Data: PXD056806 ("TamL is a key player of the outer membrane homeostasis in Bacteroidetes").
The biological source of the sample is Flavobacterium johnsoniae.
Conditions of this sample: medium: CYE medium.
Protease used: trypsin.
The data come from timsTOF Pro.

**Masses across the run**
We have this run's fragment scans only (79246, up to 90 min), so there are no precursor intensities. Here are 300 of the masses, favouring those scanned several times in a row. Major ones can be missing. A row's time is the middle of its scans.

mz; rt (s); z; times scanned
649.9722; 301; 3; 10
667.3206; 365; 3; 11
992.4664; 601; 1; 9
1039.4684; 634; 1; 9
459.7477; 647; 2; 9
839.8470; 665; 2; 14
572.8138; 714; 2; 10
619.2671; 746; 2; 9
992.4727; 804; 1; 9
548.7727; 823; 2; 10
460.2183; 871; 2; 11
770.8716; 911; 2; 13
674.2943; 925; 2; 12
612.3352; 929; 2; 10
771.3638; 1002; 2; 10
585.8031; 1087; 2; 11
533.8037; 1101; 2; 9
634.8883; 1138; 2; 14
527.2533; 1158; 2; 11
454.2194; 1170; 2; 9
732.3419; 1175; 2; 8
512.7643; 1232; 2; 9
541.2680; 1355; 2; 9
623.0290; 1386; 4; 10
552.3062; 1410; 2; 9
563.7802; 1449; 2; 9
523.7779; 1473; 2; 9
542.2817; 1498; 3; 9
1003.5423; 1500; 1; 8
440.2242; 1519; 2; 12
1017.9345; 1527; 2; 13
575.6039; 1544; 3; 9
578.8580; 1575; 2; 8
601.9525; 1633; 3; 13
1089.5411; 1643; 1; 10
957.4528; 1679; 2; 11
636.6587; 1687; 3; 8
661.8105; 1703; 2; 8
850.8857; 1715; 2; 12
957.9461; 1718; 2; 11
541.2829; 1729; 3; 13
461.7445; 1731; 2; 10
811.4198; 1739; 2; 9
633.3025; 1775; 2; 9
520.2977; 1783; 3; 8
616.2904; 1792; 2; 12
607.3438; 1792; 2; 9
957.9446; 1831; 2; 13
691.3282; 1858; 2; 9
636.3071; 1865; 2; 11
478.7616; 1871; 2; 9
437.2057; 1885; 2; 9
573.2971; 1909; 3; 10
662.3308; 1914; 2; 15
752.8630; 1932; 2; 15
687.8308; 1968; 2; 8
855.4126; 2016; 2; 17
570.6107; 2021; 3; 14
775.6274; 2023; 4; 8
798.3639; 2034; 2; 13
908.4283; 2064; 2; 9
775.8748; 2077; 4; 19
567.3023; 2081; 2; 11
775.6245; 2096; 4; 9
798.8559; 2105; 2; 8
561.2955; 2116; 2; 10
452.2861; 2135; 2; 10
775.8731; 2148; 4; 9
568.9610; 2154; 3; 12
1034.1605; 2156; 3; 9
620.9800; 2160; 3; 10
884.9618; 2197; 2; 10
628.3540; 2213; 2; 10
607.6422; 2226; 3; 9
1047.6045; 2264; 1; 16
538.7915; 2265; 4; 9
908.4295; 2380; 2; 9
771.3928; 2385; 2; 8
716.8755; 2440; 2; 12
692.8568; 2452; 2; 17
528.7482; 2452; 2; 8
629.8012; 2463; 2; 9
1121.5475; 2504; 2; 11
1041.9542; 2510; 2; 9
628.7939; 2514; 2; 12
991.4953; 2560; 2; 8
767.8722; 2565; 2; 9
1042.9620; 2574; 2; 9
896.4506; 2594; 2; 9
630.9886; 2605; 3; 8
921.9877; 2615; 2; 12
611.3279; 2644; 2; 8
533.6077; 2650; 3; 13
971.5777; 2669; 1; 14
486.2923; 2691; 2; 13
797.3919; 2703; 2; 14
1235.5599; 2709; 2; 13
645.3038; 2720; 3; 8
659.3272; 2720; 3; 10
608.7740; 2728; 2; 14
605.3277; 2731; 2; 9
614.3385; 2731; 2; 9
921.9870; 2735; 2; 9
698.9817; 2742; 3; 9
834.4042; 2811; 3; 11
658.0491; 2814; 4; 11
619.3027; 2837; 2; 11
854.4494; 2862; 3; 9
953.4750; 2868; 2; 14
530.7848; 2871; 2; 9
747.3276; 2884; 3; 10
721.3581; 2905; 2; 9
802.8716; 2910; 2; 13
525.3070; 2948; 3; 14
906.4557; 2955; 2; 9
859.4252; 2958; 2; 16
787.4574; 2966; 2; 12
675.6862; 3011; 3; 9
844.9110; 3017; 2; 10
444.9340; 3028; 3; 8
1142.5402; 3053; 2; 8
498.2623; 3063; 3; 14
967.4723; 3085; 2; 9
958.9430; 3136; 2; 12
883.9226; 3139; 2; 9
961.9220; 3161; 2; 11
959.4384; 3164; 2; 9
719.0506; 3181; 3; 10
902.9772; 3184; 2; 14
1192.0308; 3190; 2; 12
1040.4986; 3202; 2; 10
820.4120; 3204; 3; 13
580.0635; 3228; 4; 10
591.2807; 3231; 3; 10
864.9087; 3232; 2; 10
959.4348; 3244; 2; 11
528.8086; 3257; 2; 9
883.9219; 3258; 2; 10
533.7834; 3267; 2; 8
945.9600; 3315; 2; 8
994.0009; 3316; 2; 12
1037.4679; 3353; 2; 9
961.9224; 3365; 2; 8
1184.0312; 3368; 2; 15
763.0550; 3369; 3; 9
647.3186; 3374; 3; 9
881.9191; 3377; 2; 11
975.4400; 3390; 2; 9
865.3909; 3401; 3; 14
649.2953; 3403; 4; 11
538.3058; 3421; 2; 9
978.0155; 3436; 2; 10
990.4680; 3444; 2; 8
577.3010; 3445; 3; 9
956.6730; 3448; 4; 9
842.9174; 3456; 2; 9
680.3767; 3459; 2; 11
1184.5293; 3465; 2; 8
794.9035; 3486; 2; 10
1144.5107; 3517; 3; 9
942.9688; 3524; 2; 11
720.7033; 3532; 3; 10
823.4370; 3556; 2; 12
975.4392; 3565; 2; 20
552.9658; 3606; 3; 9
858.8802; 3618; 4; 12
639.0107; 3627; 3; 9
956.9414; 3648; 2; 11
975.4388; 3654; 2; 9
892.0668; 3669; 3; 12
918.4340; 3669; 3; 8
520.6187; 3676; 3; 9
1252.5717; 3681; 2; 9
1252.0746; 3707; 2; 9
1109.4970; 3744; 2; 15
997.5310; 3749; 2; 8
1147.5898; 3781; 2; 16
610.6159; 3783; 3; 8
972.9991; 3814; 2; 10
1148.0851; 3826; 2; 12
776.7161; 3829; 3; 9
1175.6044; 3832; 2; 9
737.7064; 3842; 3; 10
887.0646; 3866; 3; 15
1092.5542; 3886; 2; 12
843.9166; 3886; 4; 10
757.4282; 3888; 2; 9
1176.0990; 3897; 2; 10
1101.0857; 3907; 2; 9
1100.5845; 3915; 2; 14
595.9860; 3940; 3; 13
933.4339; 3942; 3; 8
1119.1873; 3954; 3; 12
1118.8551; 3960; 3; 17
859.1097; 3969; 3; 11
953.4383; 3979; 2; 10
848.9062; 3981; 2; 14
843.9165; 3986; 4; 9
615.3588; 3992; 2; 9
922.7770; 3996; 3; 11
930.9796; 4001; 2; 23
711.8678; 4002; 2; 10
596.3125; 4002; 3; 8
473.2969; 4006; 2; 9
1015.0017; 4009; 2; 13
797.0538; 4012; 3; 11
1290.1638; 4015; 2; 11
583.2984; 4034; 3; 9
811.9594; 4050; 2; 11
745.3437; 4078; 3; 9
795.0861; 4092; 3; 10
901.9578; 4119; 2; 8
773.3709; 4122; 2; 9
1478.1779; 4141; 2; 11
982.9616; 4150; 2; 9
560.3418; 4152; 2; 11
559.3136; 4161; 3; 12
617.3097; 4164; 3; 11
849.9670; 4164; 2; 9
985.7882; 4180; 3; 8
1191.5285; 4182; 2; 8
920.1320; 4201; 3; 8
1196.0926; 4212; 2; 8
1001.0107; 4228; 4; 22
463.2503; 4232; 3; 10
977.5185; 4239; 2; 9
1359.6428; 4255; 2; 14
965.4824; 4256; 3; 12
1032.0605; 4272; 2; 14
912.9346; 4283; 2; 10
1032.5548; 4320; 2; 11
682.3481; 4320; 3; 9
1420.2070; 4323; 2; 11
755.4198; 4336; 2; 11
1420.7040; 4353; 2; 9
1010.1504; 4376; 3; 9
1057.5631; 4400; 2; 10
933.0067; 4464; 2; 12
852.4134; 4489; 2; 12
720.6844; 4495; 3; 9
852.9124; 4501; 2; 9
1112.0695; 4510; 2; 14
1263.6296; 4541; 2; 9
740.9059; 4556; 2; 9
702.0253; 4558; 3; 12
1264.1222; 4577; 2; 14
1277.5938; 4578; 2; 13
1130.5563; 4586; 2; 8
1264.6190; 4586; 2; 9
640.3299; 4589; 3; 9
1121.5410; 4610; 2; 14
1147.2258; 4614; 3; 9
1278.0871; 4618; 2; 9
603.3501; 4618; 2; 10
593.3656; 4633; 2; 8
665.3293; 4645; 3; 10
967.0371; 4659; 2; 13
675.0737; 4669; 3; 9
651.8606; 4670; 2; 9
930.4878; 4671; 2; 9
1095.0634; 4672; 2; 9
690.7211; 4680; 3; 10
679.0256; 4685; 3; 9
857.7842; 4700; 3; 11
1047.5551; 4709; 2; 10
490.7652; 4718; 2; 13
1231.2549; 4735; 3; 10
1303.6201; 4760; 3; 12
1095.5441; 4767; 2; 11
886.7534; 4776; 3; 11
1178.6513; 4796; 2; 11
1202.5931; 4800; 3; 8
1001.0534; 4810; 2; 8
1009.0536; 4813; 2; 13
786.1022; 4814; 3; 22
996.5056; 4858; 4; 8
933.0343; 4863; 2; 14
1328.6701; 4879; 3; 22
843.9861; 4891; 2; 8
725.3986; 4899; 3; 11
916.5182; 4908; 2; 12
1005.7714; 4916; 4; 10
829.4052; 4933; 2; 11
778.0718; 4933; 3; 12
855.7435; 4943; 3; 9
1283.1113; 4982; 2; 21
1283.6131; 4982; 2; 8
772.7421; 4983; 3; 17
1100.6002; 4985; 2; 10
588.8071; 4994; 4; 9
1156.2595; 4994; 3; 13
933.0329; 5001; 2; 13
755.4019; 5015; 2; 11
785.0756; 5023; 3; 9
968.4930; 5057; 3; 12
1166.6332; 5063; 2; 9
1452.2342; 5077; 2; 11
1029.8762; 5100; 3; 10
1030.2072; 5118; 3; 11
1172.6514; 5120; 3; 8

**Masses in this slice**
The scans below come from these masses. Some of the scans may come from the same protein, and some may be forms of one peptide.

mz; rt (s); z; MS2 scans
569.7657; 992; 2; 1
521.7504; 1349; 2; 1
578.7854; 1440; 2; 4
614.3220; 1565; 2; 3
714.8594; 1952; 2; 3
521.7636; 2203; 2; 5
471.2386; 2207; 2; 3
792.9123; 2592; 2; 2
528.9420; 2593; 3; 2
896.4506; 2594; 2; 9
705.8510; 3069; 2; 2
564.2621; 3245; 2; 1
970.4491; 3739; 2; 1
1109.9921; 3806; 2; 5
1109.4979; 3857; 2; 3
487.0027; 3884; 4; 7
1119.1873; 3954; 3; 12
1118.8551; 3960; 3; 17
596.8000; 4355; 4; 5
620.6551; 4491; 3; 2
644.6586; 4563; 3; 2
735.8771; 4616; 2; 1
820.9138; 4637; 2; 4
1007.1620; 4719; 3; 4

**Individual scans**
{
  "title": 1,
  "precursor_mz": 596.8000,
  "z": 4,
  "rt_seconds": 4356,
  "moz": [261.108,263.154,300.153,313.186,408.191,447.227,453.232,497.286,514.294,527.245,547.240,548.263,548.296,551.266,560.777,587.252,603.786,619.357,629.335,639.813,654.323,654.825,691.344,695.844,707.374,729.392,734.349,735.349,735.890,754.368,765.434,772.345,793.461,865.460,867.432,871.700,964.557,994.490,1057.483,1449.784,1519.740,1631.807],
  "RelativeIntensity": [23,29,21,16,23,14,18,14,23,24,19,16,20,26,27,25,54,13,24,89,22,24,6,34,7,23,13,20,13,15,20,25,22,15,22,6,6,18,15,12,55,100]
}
Interpretation: GLEFFGTIELASGGDKAGTDDKR
Chance of being right: 90%
Fragment annotation: 300.153: b3; 447.227: b4; 551.266: y11-H2O++; 603.786: y12++; 691.344: y6; 695.844: y14++; 734.349: b7-H2O; 865.460: b8; 867.432: y17++; 994.490: b9; 1519.740: y15

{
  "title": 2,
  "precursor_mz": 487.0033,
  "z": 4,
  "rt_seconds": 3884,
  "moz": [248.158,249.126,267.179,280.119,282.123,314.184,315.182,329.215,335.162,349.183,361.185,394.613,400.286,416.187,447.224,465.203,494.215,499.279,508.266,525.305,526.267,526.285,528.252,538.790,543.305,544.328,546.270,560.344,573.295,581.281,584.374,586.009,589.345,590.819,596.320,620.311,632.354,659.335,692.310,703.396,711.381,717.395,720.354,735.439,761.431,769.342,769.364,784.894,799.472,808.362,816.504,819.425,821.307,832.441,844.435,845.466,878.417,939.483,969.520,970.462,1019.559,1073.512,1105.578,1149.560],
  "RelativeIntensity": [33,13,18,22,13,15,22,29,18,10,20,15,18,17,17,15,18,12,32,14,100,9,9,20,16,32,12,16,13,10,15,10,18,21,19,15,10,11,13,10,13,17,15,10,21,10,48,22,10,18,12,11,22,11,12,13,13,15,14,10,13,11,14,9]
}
Interpretation: KVTVDKFEASAGWFMTK
Chance of being right: 90%
Fragment annotation: 248.158: y2; 329.215: b3; 361.185: y3-H2O; 526.267: y4; 526.285: b5-NH3; 543.305: b5; 769.364: y6; 1105.578: b10

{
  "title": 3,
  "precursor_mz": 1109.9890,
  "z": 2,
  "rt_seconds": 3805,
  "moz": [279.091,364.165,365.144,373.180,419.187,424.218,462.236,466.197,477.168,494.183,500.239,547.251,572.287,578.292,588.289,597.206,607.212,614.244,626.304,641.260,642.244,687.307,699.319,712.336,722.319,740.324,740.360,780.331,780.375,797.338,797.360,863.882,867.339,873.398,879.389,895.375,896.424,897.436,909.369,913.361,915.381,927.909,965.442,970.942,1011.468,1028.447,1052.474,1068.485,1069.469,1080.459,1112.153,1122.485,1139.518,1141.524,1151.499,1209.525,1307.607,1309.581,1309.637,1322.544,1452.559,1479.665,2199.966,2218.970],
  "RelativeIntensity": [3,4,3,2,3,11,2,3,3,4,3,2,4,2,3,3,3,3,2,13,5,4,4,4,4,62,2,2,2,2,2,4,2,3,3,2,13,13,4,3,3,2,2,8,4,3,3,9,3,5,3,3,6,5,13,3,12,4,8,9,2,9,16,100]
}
Interpretation: DYSQFVGDPAAGN[Deamidated]PNNFYGGK
Chance of being right: 95%
Fragment annotation: 424.218: y4; 462.236: int(SQFV); 477.168: b4-NH3; 494.183: b4; 641.260: b5; 722.319: b6-H2O; 740.324: b6; 780.331: b7-NH3; 797.338: b7; 879.389: y8-NH3; 896.424: y8; 897.436: y8 M+1; 970.942: y19++; 1011.468: y9; 1052.474: y20++; 1068.485: y10; 1080.459: b10; 1122.485: y11-NH3; 1139.518: y11; 1151.499: b11; 1307.607: y13; 1479.665: y15; 2218.970: prec

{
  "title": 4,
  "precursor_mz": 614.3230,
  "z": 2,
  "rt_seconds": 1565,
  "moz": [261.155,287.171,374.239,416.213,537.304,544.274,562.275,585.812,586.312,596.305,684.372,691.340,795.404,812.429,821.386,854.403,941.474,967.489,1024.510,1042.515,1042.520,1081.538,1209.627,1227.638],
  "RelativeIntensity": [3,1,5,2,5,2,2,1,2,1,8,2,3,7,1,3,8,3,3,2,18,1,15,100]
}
Interpretation: GKTEQFYLGGK
Chance of being right: 99%
Fragment annotation: 261.155: y3; 287.171: b3; 374.239: y4; 416.213: b4; 537.304: y5; 544.274: b5; 585.812: y10++; 684.372: y6; 691.340: b6; 795.404: y7-NH3; 812.429: y7; 854.403: b7; 941.474: y8; 967.489: b8; 1024.510: b9; 1042.520: y9; 1081.538: b10; 1227.638: prec

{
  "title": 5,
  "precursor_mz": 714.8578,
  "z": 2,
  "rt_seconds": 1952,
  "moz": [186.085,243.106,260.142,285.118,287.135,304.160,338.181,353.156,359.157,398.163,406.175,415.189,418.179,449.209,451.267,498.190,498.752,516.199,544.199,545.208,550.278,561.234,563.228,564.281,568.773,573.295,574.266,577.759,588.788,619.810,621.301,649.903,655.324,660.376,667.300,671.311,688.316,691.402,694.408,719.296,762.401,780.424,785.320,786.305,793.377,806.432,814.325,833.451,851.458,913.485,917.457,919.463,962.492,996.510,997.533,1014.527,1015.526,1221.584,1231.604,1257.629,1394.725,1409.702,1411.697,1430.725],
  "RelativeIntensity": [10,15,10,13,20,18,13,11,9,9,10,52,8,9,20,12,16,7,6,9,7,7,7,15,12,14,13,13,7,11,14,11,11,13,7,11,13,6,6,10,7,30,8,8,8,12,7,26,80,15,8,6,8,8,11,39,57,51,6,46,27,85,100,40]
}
Interpretation: TANQYASELIYR
Chance of being right: 99%
Fragment annotation: 287.135: b3; 338.181: y2; 398.163: b4-NH3; 415.189: b4; 451.267: y3; 498.752: y8-H2O++; 561.234: b5-NH3; 619.810: y10-H2O++; 655.324: y11-H2O++; 719.296: b7-NH3; 762.401: y6-H2O; 780.424: y6; 833.451: y7-H2O; 851.458: y7; 996.510: y8-H2O; 1014.527: y8

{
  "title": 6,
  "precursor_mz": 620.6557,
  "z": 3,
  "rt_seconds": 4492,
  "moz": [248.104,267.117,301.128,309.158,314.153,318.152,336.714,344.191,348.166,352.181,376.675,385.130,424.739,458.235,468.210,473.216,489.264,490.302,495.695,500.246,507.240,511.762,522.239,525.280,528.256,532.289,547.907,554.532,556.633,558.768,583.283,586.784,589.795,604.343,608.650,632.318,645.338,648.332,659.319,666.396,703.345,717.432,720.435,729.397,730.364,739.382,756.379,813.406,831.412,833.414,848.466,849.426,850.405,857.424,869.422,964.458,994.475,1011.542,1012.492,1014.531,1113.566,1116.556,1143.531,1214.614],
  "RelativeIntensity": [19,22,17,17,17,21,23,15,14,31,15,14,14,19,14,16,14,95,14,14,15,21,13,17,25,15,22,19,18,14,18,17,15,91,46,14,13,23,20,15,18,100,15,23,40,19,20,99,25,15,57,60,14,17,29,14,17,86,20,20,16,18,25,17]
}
Interpretation: FKNWATTYMINPFVK
Chance of being right: 90%
Fragment annotation: 424.739: y7++; 473.216: int(NWAT); 490.302: y4; 522.239: int(YMIN); 604.343: y5; 717.432: y6; 730.364: b6-H2O; 831.412: b7-H2O; 848.466: y7; 849.426: b7; 857.424: b14++; 994.475: b8-H2O; 1011.542: y8; 1012.492: b8; 1143.531: b9

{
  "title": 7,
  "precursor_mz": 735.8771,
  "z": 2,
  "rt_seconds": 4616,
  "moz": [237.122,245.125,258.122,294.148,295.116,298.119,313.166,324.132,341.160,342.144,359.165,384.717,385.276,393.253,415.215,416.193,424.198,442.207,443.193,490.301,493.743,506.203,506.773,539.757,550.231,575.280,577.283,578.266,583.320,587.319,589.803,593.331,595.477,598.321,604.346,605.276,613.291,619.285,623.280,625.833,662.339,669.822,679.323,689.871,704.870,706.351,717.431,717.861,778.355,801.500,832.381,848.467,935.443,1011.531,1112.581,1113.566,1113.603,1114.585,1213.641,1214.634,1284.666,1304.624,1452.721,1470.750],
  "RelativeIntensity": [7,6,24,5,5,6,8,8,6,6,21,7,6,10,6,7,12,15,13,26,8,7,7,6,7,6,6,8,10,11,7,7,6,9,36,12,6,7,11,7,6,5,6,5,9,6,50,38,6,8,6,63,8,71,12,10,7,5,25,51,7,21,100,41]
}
Relative to scan 6, this peptide measures about 389.21 Da lighter. The peaks in common include that scan's y4, y5, y6, y7 and y8. Shifted by that mass: scan 6's b8 to 623.280 (b5 here).
Interpretation: WATTYMINPFVK
Chance of being right: 99%
Fragment annotation: 258.122: b2; 341.160: b3-H2O; 359.165: b3; 393.253: y3; 442.207: b4-H2O; 490.301: y4; 587.319: y5-NH3; 598.321: y10-H2O++; 604.346: y5; 605.276: b5-H2O; 623.280: b5; 717.431: y6; 848.467: y7; 1011.531: y8; 1112.581: y9; 1213.641: y10; 1284.666: y11; 1470.750: prec

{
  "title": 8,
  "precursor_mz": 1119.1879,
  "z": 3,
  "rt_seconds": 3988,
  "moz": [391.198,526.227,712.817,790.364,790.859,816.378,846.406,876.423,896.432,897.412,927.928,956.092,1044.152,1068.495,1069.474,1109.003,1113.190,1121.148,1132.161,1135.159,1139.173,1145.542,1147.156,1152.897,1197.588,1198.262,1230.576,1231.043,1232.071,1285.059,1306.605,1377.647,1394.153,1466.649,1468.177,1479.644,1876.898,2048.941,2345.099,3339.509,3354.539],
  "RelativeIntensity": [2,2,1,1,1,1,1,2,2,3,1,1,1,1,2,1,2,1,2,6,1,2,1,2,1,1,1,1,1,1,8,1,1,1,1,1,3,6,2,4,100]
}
Interpretation: LNYVNQNYKDYSQFVGDPAAGNPNNFYGGK isolated at M+1
Chance of being right: 50%
Fragment annotation: 391.198: b3; 846.406: b7; 896.432: y8; 1109.003: b19++; 1113.190: prec-NH3+++; 1306.605: y13; 1876.898: b15; 2048.941: b17; 2345.099: b21; 3354.539: prec

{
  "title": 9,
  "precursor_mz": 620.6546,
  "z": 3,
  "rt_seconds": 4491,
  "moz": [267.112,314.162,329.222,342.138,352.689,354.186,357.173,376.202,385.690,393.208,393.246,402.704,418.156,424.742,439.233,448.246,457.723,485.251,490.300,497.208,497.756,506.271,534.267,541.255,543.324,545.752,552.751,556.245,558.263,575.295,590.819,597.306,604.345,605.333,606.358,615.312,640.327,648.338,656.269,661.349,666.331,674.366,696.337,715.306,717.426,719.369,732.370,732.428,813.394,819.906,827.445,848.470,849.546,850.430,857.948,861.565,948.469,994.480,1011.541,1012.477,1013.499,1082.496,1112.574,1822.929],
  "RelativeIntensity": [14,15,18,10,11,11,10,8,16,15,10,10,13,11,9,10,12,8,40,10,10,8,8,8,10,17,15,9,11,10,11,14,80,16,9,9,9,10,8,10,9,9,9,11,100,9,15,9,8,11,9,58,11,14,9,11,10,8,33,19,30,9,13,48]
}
The same precursor as scan 6 and at about the same time. Recurring here: scan 6's b8, y4, y5, y6, y7, y7++ and y8.
Interpretation: FKNWATTYMINPFVK
Chance of being right: 99%
Fragment annotation: 393.246: y3; 424.742: y7++; 490.300: y4; 497.208: int(TTYM); 497.756: y8-NH3++; 506.271: y8++; 604.345: y5; 717.426: y6; 848.470: y7; 994.480: b8-H2O; 1011.541: y8; 1012.477: b8; 1112.574: y9

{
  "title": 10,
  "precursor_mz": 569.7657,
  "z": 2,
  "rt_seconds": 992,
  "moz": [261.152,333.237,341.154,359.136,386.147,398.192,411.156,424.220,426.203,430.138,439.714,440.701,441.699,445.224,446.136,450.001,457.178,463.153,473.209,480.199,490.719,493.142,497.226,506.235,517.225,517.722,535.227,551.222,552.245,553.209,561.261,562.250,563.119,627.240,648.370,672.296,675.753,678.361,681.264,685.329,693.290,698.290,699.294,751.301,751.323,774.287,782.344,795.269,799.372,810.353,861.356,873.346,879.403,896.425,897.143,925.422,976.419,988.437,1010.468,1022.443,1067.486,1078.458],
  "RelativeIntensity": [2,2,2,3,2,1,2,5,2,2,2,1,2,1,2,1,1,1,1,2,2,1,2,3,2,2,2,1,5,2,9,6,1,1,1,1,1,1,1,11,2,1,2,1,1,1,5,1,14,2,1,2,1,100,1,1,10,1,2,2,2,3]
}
Interpretation: AGNPNNFYGGK
Chance of being right: 99%
Fragment annotation: 261.152: y3; 424.220: y4; 497.226: y9-NH3++; 551.222: b6-NH3; 685.329: y6; 698.290: b7-NH3; 782.344: y7-NH3; 799.372: y7; 861.356: b8-NH3; 879.403: y8-NH3; 896.425: y8; 1010.468: y9; 1067.486: y10

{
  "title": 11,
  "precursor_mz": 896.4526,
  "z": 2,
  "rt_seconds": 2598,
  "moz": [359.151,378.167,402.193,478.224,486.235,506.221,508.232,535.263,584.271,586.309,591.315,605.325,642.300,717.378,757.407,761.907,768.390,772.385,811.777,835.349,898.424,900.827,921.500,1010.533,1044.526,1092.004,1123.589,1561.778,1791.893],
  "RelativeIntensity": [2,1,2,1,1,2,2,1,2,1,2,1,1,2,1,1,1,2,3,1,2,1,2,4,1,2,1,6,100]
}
Interpretation: TEQFYLGGKYNTVSGK
Chance of being right: 90%
Fragment annotation: 359.151: b3; 506.221: b4; 605.325: y6; 642.300: b11-H2O++; 717.378: y13++; 768.390: y7; 772.385: y14-H2O++; 1010.533: y10; 1123.589: y11; 1561.778: y14; 1791.893: prec

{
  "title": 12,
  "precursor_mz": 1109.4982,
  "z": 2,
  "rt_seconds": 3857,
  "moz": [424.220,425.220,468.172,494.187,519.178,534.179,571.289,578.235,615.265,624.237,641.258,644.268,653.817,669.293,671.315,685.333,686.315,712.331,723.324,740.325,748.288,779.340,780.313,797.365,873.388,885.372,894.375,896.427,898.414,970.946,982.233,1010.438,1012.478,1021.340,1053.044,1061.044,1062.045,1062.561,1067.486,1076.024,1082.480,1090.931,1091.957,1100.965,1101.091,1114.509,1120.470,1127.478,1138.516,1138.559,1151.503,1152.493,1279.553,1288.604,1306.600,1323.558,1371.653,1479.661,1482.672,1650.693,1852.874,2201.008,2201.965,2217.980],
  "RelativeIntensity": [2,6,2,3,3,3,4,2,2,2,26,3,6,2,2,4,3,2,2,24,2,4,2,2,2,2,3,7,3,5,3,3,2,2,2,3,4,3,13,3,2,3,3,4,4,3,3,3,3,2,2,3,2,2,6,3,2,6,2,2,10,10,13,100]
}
Against scan 3, the neutral mass is about 0.98 Da lighter. The peaks in common include that scan's b4, b5, b6, b11, y4 and y8. Moved by the same mass: scan 3's y10 to 1067.486.
Interpretation: DYSQFVGDPAAGNPNNFYGGK
Chance of being right: 99%
Fragment annotation: 424.220: y4; 494.187: b4; 571.289: y5; 624.237: b5-NH3; 641.258: b5; 653.817: y13++; 685.333: y6; 712.331: a6; 740.325: b6; 779.340: b7-H2O; 780.313: b7-NH3; 896.427: y8; 1067.486: y10; 1151.503: b11; 1852.874: y18; 2217.980: prec

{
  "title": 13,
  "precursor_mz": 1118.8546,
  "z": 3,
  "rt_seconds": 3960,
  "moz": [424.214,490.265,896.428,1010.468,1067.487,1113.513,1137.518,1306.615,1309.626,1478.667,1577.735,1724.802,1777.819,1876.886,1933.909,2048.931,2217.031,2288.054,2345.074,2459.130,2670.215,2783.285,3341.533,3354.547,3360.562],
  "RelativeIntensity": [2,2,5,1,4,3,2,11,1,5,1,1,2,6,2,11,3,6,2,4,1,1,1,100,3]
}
Against scan 12, the neutral mass is about 1136.56 Da heavier. Shared peaks include that scan's y4, y8 and y10. Shifted by that mass: scan 12's b5 to 1777.819 (b14 here), b6 to 1876.886 (b15 here), b11 to 2288.054 (b20 here).
Interpretation: LNYVNQNYKDYSQFVGDPAAGNPNNFYGGK
Chance of being right: 90%
Fragment annotation: 424.214: y4; 490.265: b4; 896.428: y8; 1010.468: y9; 1067.487: y10; 1306.615: y13; 1478.667: y15; 1577.735: y16; 1724.802: y17; 1777.819: b14; 1876.886: b15; 1933.909: b16; 2048.931: b17; 2217.031: b19; 2288.054: b20; 2345.074: b21; 2459.130: b22; 2670.215: b24; 3354.547: prec

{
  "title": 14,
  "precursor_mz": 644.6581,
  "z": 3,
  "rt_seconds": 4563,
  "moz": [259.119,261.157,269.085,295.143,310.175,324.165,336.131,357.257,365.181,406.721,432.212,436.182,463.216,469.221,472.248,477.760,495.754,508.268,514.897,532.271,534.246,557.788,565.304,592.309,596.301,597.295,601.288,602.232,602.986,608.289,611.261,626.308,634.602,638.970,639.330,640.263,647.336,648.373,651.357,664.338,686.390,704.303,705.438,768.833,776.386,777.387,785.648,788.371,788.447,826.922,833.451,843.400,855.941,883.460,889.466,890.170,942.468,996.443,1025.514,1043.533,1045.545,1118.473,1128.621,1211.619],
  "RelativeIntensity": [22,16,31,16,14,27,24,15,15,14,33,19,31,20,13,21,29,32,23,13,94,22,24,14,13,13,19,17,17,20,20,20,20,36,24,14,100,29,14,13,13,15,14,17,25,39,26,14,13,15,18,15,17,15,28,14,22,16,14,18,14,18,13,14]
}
Interpretation: YKGLEFFGTIELASGGDK
Chance of being right: 90%
Fragment annotation: 259.119: y6-NH3++; 463.216: y5; 495.754: y10++; 534.246: y6; 647.336: y7; 776.386: y8; 826.922: b16-H2O++; 889.466: y9; 942.468: b8; 1025.514: b9-H2O; 1043.533: b9

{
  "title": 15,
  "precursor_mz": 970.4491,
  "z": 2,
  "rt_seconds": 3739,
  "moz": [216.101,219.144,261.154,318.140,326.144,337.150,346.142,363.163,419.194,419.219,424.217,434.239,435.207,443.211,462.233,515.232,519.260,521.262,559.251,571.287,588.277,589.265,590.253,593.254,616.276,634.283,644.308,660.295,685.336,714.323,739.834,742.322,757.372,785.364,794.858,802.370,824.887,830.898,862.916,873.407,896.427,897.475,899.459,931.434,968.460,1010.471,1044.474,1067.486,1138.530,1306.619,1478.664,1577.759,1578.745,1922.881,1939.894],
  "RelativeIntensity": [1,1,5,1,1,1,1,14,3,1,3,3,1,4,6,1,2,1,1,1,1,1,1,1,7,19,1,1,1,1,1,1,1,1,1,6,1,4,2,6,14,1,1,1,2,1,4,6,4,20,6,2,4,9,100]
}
Against scan 12, the neutral mass is about 278.10 Da lighter. Shared peaks include that scan's y4, y5, y6, y8 and y10. Moved by the same mass: that scan's b5 to 363.163 (b3 here), b6 to 462.233 (b4 here), b11 to 873.407 (b9 here).
Interpretation: SQFVGDPAAGNPNNFYGGK
Chance of being right: 99%
Fragment annotation: 216.101: b2; 261.154: y3; 326.144: int(NPN); 346.142: b3-NH3; 363.163: b3; 419.194: int(FVGD); 424.217: y4; 434.239: a4; 462.233: b4; 519.260: b5; 571.287: y5; 616.276: b6-H2O; 634.283: b6; 685.336: y6; 714.323: b7-NH3; 739.834: y15++; 802.370: b8; 862.916: y17++; 873.407: b9; 896.427: y8; 1010.471: y9; 1044.474: b11; 1067.486: y10; 1138.530: y11; 1306.619: y13; 1478.664: y15; 1577.759: y16; 1939.894: prec

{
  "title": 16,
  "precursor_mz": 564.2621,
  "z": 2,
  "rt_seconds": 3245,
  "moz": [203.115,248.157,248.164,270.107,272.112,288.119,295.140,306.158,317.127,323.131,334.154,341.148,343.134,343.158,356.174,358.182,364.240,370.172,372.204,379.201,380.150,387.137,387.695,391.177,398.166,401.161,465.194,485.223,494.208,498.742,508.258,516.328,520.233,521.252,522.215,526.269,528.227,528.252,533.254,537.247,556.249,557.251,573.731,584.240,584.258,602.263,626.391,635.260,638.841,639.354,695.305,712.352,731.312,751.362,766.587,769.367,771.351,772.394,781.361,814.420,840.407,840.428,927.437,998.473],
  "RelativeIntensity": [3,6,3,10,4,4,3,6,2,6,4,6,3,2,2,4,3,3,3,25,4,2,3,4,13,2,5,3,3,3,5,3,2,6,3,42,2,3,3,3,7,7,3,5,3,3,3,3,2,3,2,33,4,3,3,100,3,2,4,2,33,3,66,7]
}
Compared with scan 2, the neutral mass is about 817.47 Da lighter. Shared peaks include that scan's y2, y4 and y6.
Interpretation: EASAGWFMTK
Chance of being right: 99%
Fragment annotation: 248.157: y2; 270.107: b3-H2O; 288.119: b3; 306.158: int(WF-CO); 334.154: int(WF); 341.148: b4-H2O; 379.201: y3; 391.177: int(GWF); 398.166: b5-H2O; 465.194: int(WFM); 508.258: y4-H2O; 522.215: int(GWFM); 526.269: y4; 584.240: b6-H2O; 602.263: b6; 712.352: y5; 731.312: b7-H2O; 751.362: y6-H2O; 769.367: y6; 840.407: y7; 927.437: y8; 998.473: y9

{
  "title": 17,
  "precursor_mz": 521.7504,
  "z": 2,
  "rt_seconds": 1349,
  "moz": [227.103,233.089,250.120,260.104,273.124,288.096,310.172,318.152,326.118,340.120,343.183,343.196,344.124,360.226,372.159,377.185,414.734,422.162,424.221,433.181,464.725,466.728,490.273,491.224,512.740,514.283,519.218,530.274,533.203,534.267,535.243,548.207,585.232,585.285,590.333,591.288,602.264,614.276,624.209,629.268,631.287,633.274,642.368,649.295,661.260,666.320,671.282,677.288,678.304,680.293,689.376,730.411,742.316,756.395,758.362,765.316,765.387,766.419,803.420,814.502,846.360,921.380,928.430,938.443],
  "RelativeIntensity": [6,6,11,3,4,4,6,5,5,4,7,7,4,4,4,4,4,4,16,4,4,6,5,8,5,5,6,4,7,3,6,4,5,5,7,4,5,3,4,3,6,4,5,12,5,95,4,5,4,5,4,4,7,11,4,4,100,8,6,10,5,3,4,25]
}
Interpretation: NYVNQNYK
Chance of being right: 99%
Fragment annotation: 250.120: a2; 260.104: b2-H2O; 310.172: y2; 377.185: b3; 424.221: y3; 464.725: y7++; 491.224: b4; 512.740: prec-H2O++; 534.267: y4-H2O; 535.243: y4-NH3; 602.264: b5-NH3; 649.295: y5-NH3; 666.320: y5; 765.387: y6

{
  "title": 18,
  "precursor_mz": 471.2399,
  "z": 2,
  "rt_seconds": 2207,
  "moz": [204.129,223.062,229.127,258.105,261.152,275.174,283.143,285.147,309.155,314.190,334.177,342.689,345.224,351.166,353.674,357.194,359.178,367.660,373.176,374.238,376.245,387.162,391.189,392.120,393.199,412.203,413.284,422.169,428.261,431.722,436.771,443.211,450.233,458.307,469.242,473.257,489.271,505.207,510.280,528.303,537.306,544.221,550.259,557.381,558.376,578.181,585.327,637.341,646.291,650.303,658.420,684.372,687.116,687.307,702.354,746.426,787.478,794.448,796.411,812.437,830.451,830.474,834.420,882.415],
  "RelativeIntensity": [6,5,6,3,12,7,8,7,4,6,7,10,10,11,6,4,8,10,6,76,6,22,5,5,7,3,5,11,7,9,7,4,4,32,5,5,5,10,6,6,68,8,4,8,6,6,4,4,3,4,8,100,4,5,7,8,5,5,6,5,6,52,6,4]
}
Against scan 4, this peptide measures about 286.17 Da lighter. Shared peaks include that scan's y3, y4, y5, y6 and y7. Shifted by that mass: that scan's b5 to 258.105 (b2 here).
Interpretation: EQFYLGGK
Chance of being right: 98%
Fragment annotation: 258.105: b2; 261.152: y3; 334.177: y6-NH3++; 342.689: y6++; 374.238: y4; 387.162: b3-H2O; 537.306: y5; 684.372: y6; 812.437: y7

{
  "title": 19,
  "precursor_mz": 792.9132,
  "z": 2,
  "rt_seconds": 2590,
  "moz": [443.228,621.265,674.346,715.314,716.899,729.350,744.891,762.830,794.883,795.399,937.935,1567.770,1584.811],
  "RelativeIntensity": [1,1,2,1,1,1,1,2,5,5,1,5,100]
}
Interpretation: RTANQYASELIYR
Chance of being right: 60%
Fragment annotation: 443.228: b4; 1584.811: prec

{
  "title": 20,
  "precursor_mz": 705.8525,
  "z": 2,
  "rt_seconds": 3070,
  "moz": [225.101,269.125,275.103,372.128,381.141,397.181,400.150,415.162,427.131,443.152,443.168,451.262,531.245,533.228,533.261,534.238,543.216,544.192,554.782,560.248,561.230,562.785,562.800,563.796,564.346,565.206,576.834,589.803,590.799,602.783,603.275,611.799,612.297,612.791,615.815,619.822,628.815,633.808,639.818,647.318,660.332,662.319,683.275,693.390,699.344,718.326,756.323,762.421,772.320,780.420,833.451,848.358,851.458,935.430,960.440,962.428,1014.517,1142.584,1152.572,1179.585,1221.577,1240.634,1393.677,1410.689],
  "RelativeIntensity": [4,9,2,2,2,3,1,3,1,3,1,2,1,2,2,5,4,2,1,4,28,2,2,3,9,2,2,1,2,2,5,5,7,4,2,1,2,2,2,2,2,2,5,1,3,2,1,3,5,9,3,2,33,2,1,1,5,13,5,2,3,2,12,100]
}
Against scan 5, the neutral mass is about 18.01 Da lighter. The peaks in common include scan 5's y3, y6, y7 and y8. Shifted by that mass: scan 5's b3 to 269.125, b4 to 397.181.
Interpretation: T[Dehydrated]ANQYASELIYR
Chance of being right: 85%
Fragment annotation: 269.125: b3; 397.181: b4; 451.262: y3; 543.216: b5-NH3; 560.248: b5; 562.785: y9-H2O++; 564.346: y4; 619.822: y10-H2O++; 628.815: y10++; 693.390: y5; 718.326: b7; 762.421: y6-H2O; 780.420: y6; 833.451: y7-H2O; 851.458: y7; 960.440: b9; 1014.517: y8; 1142.584: y9; 1410.689: prec

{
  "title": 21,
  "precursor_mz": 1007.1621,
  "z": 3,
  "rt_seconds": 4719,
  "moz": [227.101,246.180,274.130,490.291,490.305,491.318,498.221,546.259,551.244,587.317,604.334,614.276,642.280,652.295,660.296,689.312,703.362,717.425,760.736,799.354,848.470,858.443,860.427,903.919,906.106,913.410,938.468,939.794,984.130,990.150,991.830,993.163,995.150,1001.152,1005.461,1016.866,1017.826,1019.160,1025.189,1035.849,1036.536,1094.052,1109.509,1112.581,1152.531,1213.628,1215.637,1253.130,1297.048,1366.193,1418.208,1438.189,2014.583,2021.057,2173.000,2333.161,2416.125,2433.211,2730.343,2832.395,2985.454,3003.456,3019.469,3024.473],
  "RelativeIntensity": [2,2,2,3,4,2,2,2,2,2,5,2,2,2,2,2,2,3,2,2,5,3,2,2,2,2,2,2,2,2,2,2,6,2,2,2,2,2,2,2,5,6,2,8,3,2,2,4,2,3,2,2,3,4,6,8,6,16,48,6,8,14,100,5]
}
Compared with scan 6, this peptide measures about 1159.52 Da heavier. Shared peaks include scan 6's y4, y5, y6 and y7.
Interpretation: TSTPEATFNPNFKNWATTYMINPFVK
Chance of being right: 90%
Fragment annotation: 246.180: y2; 490.305: y4; 498.221: b5-H2O; 546.259: int(PEATF); 587.317: y5-NH3; 604.334: y5; 660.296: int(PEATFN); 717.425: y6; 848.470: y7; 903.919: b16++; 1001.152: prec-H2O+++; 1112.581: y9; 1213.628: y10; 2416.125: b21; 2433.211: y20; 2730.343: y23; 3019.469: prec

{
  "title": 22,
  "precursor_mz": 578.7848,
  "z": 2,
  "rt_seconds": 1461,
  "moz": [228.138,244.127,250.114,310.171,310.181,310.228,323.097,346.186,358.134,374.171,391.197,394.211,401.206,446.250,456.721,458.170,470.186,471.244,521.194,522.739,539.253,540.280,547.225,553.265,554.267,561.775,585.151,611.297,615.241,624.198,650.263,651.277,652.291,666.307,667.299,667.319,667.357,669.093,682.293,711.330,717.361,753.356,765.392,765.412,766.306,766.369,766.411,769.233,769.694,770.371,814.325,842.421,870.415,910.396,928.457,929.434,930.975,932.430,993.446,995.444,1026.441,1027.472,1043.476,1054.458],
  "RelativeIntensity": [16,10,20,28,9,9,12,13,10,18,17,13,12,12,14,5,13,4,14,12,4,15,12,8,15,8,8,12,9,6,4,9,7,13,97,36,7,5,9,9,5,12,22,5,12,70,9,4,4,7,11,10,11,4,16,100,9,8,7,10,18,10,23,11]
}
Interpretation: LNYVNQN[Deamidated]YK
Chance of being right: 60%
Runners-up: LNYVNQ[Deamidated]NYK (prob. 30%); LNYVN[Deamidated]QNYK (prob. 5%)
Fragment annotation under the best match: 228.138: b2; 310.181: y2; 358.134: int(NQN[Deamidated]); 374.171: b3-NH3; 391.197: b3; 521.194: int(NQN[Deamidated]Y); 553.265: y4; 667.299: y5; 766.369: y6; 929.434: y7; 993.446: b8-NH3; 1026.441: y8-NH3; 1043.476: y8

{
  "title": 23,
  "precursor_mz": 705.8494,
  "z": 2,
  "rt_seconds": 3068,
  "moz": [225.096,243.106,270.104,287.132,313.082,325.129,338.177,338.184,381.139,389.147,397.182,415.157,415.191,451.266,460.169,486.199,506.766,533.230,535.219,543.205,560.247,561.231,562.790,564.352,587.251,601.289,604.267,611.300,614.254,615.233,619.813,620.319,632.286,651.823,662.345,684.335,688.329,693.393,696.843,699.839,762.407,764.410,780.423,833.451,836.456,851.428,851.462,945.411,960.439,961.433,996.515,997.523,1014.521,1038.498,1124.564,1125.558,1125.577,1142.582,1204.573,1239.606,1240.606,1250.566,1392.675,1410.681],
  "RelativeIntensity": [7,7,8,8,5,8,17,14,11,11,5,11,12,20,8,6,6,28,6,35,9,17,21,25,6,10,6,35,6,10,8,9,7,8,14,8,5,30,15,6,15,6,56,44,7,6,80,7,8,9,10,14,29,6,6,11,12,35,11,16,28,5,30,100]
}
The same precursor as scan 20 and at about the same time. The peaks in common include that scan's b9, y3, y4, y5, y6, y7, y8 and y9.
Interpretation: T[Dehydrated]ANQYASELIYR
Chance of being right: 80%
Fragment annotation: 243.106: int(NQ); 338.184: y2; 397.182: b4; 451.266: y3; 560.247: b5; 562.790: y9-H2O++; 564.352: y4; 614.254: b6-NH3; 619.813: y10-H2O++; 620.319: y10-H2O++ M+1; 693.393: y5; 696.843: prec-H2O++; 762.407: y6-H2O; 780.423: y6; 833.451: y7-H2O; 851.462: y7; 960.439: b9; 996.515: y8-H2O; 1014.521: y8; 1124.564: y9-H2O; 1125.558: y9-NH3; 1142.582: y9; 1239.606: y10-NH3

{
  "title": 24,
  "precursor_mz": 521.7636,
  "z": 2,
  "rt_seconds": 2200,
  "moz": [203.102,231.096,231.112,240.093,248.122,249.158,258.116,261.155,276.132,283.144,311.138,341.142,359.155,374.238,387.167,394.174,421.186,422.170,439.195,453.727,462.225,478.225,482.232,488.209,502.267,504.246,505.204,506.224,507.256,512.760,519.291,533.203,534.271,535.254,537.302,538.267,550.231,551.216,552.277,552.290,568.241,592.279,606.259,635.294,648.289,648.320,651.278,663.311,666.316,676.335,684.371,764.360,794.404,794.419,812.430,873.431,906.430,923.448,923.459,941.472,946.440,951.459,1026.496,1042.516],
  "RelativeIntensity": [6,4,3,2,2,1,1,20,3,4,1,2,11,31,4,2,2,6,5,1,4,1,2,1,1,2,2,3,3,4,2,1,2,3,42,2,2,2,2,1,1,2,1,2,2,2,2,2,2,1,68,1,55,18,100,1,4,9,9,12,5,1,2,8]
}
Against scan 18, this peptide measures about 101.05 Da heavier. Recurring here: that scan's y3, y4, y5, y6 and y7. Shifted by that mass: that scan's b2 to 359.155 (b3 here).
Interpretation: TEQFYLGGK
Chance of being right: 99%
Fragment annotation: 203.102: a2; 231.096: b2; 261.155: y3; 276.132: int(QF); 283.144: int(FY-CO); 311.138: int(FY); 341.142: b3-H2O; 359.155: b3; 374.238: y4; 439.195: int(QFY); 478.225: a4; 488.209: b4-H2O; 506.224: b4; 512.760: prec-H2O++; 537.302: y5; 552.277: int(QFYL); 568.241: int(EQFY); 651.278: b5-H2O; 684.371: y6; 764.360: b6-H2O; 812.430: y7; 923.459: y8-H2O; 941.472: y8; 1042.516: prec

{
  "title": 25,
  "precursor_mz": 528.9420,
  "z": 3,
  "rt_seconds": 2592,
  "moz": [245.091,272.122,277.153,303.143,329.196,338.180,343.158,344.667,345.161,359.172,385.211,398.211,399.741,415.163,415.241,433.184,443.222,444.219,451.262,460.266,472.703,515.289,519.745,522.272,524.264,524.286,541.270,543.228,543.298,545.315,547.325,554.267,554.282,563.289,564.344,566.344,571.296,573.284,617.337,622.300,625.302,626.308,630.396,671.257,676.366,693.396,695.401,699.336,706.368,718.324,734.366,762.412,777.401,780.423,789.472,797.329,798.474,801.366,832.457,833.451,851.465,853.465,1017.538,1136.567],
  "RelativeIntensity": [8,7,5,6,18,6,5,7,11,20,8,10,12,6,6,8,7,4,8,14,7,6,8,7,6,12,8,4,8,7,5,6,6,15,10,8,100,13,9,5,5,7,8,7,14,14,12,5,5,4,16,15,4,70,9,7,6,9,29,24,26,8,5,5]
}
Against scan 5, this peptide measures about 156.10 Da heavier. Shared peaks include that scan's y2, y3, y6 and y7. Moved by the same mass: scan 5's b4 to 571.296 (b5 here).
Interpretation: RTANQYASELIYR
Chance of being right: 99%
Fragment annotation: 277.153: int(IY); 329.196: b3; 338.180: y2; 359.172: b6-NH3++; 451.262: y3; 543.298: a5; 547.325: y4-NH3; 554.267: b5-NH3; 563.289: y9-NH3++; 564.344: y4; 571.296: b5; 676.366: y5-NH3; 693.396: y5; 706.368: a6; 734.366: b6; 762.412: y6-H2O; 780.423: y6; 833.451: y7-H2O; 851.465: y7

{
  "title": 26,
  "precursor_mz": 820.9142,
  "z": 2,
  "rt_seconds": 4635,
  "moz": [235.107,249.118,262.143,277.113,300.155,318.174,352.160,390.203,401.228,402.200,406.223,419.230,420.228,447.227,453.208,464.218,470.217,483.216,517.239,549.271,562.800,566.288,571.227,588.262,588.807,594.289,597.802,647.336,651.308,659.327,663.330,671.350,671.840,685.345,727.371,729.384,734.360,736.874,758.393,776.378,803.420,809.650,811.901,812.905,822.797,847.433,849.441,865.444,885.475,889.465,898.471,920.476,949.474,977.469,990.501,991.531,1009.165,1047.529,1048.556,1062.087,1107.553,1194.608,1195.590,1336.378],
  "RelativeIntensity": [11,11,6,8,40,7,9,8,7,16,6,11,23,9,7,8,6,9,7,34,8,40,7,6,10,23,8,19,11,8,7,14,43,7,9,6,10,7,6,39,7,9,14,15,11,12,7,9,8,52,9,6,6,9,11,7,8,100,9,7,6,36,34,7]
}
Against scan 14, the neutral mass is about 291.14 Da lighter. Shared peaks include that scan's y7, y8 and y9.
Interpretation: GLEFFGTIELASGGDK
Chance of being right: 99%
Fragment annotation: 262.143: y2; 300.155: b3; 390.203: int(LEF); 419.230: a4; 447.227: b4; 588.807: y12-H2O++; 594.289: b5; 597.802: y12++; 647.336: y7; 651.308: b6; 671.350: y13++; 734.360: b7-H2O; 776.378: y8; 811.901: prec-H2O++; 847.433: b8-H2O; 865.444: b8; 889.465: y9; 990.501: y10; 1047.529: y11; 1107.553: b10; 1194.608: y12

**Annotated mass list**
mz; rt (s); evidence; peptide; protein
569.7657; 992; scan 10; AGNPNNFYGGK; Porin (A5FJ03)
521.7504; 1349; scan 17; NYVNQNYK; Porin (A5FJ03)
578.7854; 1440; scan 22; LNYVNQN[Deamidated]YK (site uncertain); Porin (A5FJ03)
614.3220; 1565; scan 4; GKTEQFYLGGK; Porin (A5FJ03)
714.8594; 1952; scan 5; TANQYASELIYR; Porin (A5FJ03)
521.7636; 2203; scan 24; TEQFYLGGK; Porin (A5FJ03)
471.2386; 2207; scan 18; EQFYLGGK; Porin (A5FJ03)
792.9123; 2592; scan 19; RTANQYASELIYR (uncertain); Porin (A5FJ03), if the peptide is right
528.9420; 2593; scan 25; RTANQYASELIYR; Porin (A5FJ03)
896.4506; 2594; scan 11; TEQFYLGGKYNTVSGK; Porin (A5FJ03)
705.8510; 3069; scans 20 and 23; T[Dehydrated]ANQYASELIYR; Porin (A5FJ03)
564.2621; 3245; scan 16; EASAGWFMTK; Porin (A5FJ03)
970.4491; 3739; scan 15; SQFVGDPAAGNPNNFYGGK; Porin (A5FJ03)
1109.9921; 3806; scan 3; DYSQFVGDPAAGN[Deamidated]PNNFYGGK; Porin (A5FJ03)
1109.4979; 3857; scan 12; DYSQFVGDPAAGNPNNFYGGK; Porin (A5FJ03)
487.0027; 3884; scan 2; KVTVDKFEASAGWFMTK; Porin (A5FJ03)
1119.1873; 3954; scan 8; LNYVNQNYKDYSQFVGDPAAGNPNNFYGGK isolated at M+1 (uncertain); Porin (A5FJ03), if the peptide is right
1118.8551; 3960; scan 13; LNYVNQNYKDYSQFVGDPAAGNPNNFYGGK; Porin (A5FJ03)
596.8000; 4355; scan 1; GLEFFGTIELASGGDKAGTDDKR; Porin (A5FJ03)
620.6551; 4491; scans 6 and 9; FKNWATTYMINPFVK; Porin (A5FJ03)
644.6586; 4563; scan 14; YKGLEFFGTIELASGGDK; Porin (A5FJ03)
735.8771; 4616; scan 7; WATTYMINPFVK; Porin (A5FJ03)
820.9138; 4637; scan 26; GLEFFGTIELASGGDK; Porin (A5FJ03)
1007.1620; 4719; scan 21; TSTPEATFNPNFKNWATTYMINPFVK; Porin (A5FJ03)

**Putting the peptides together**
- Scans 1, 2, 3, 4, 5, 6, 7, 9, 10, 11, 12, 13, 14, 15, 16, 17, 18, 20, 21, 22, 24, 25 and 26: 20 peptides of Porin (Fjoh_1779, A5FJ03). These scans cover residues 331-393, 395-412, 420-436 and 442-471 of its 483 residues. Scans 8, 19 and 23 may belong here too.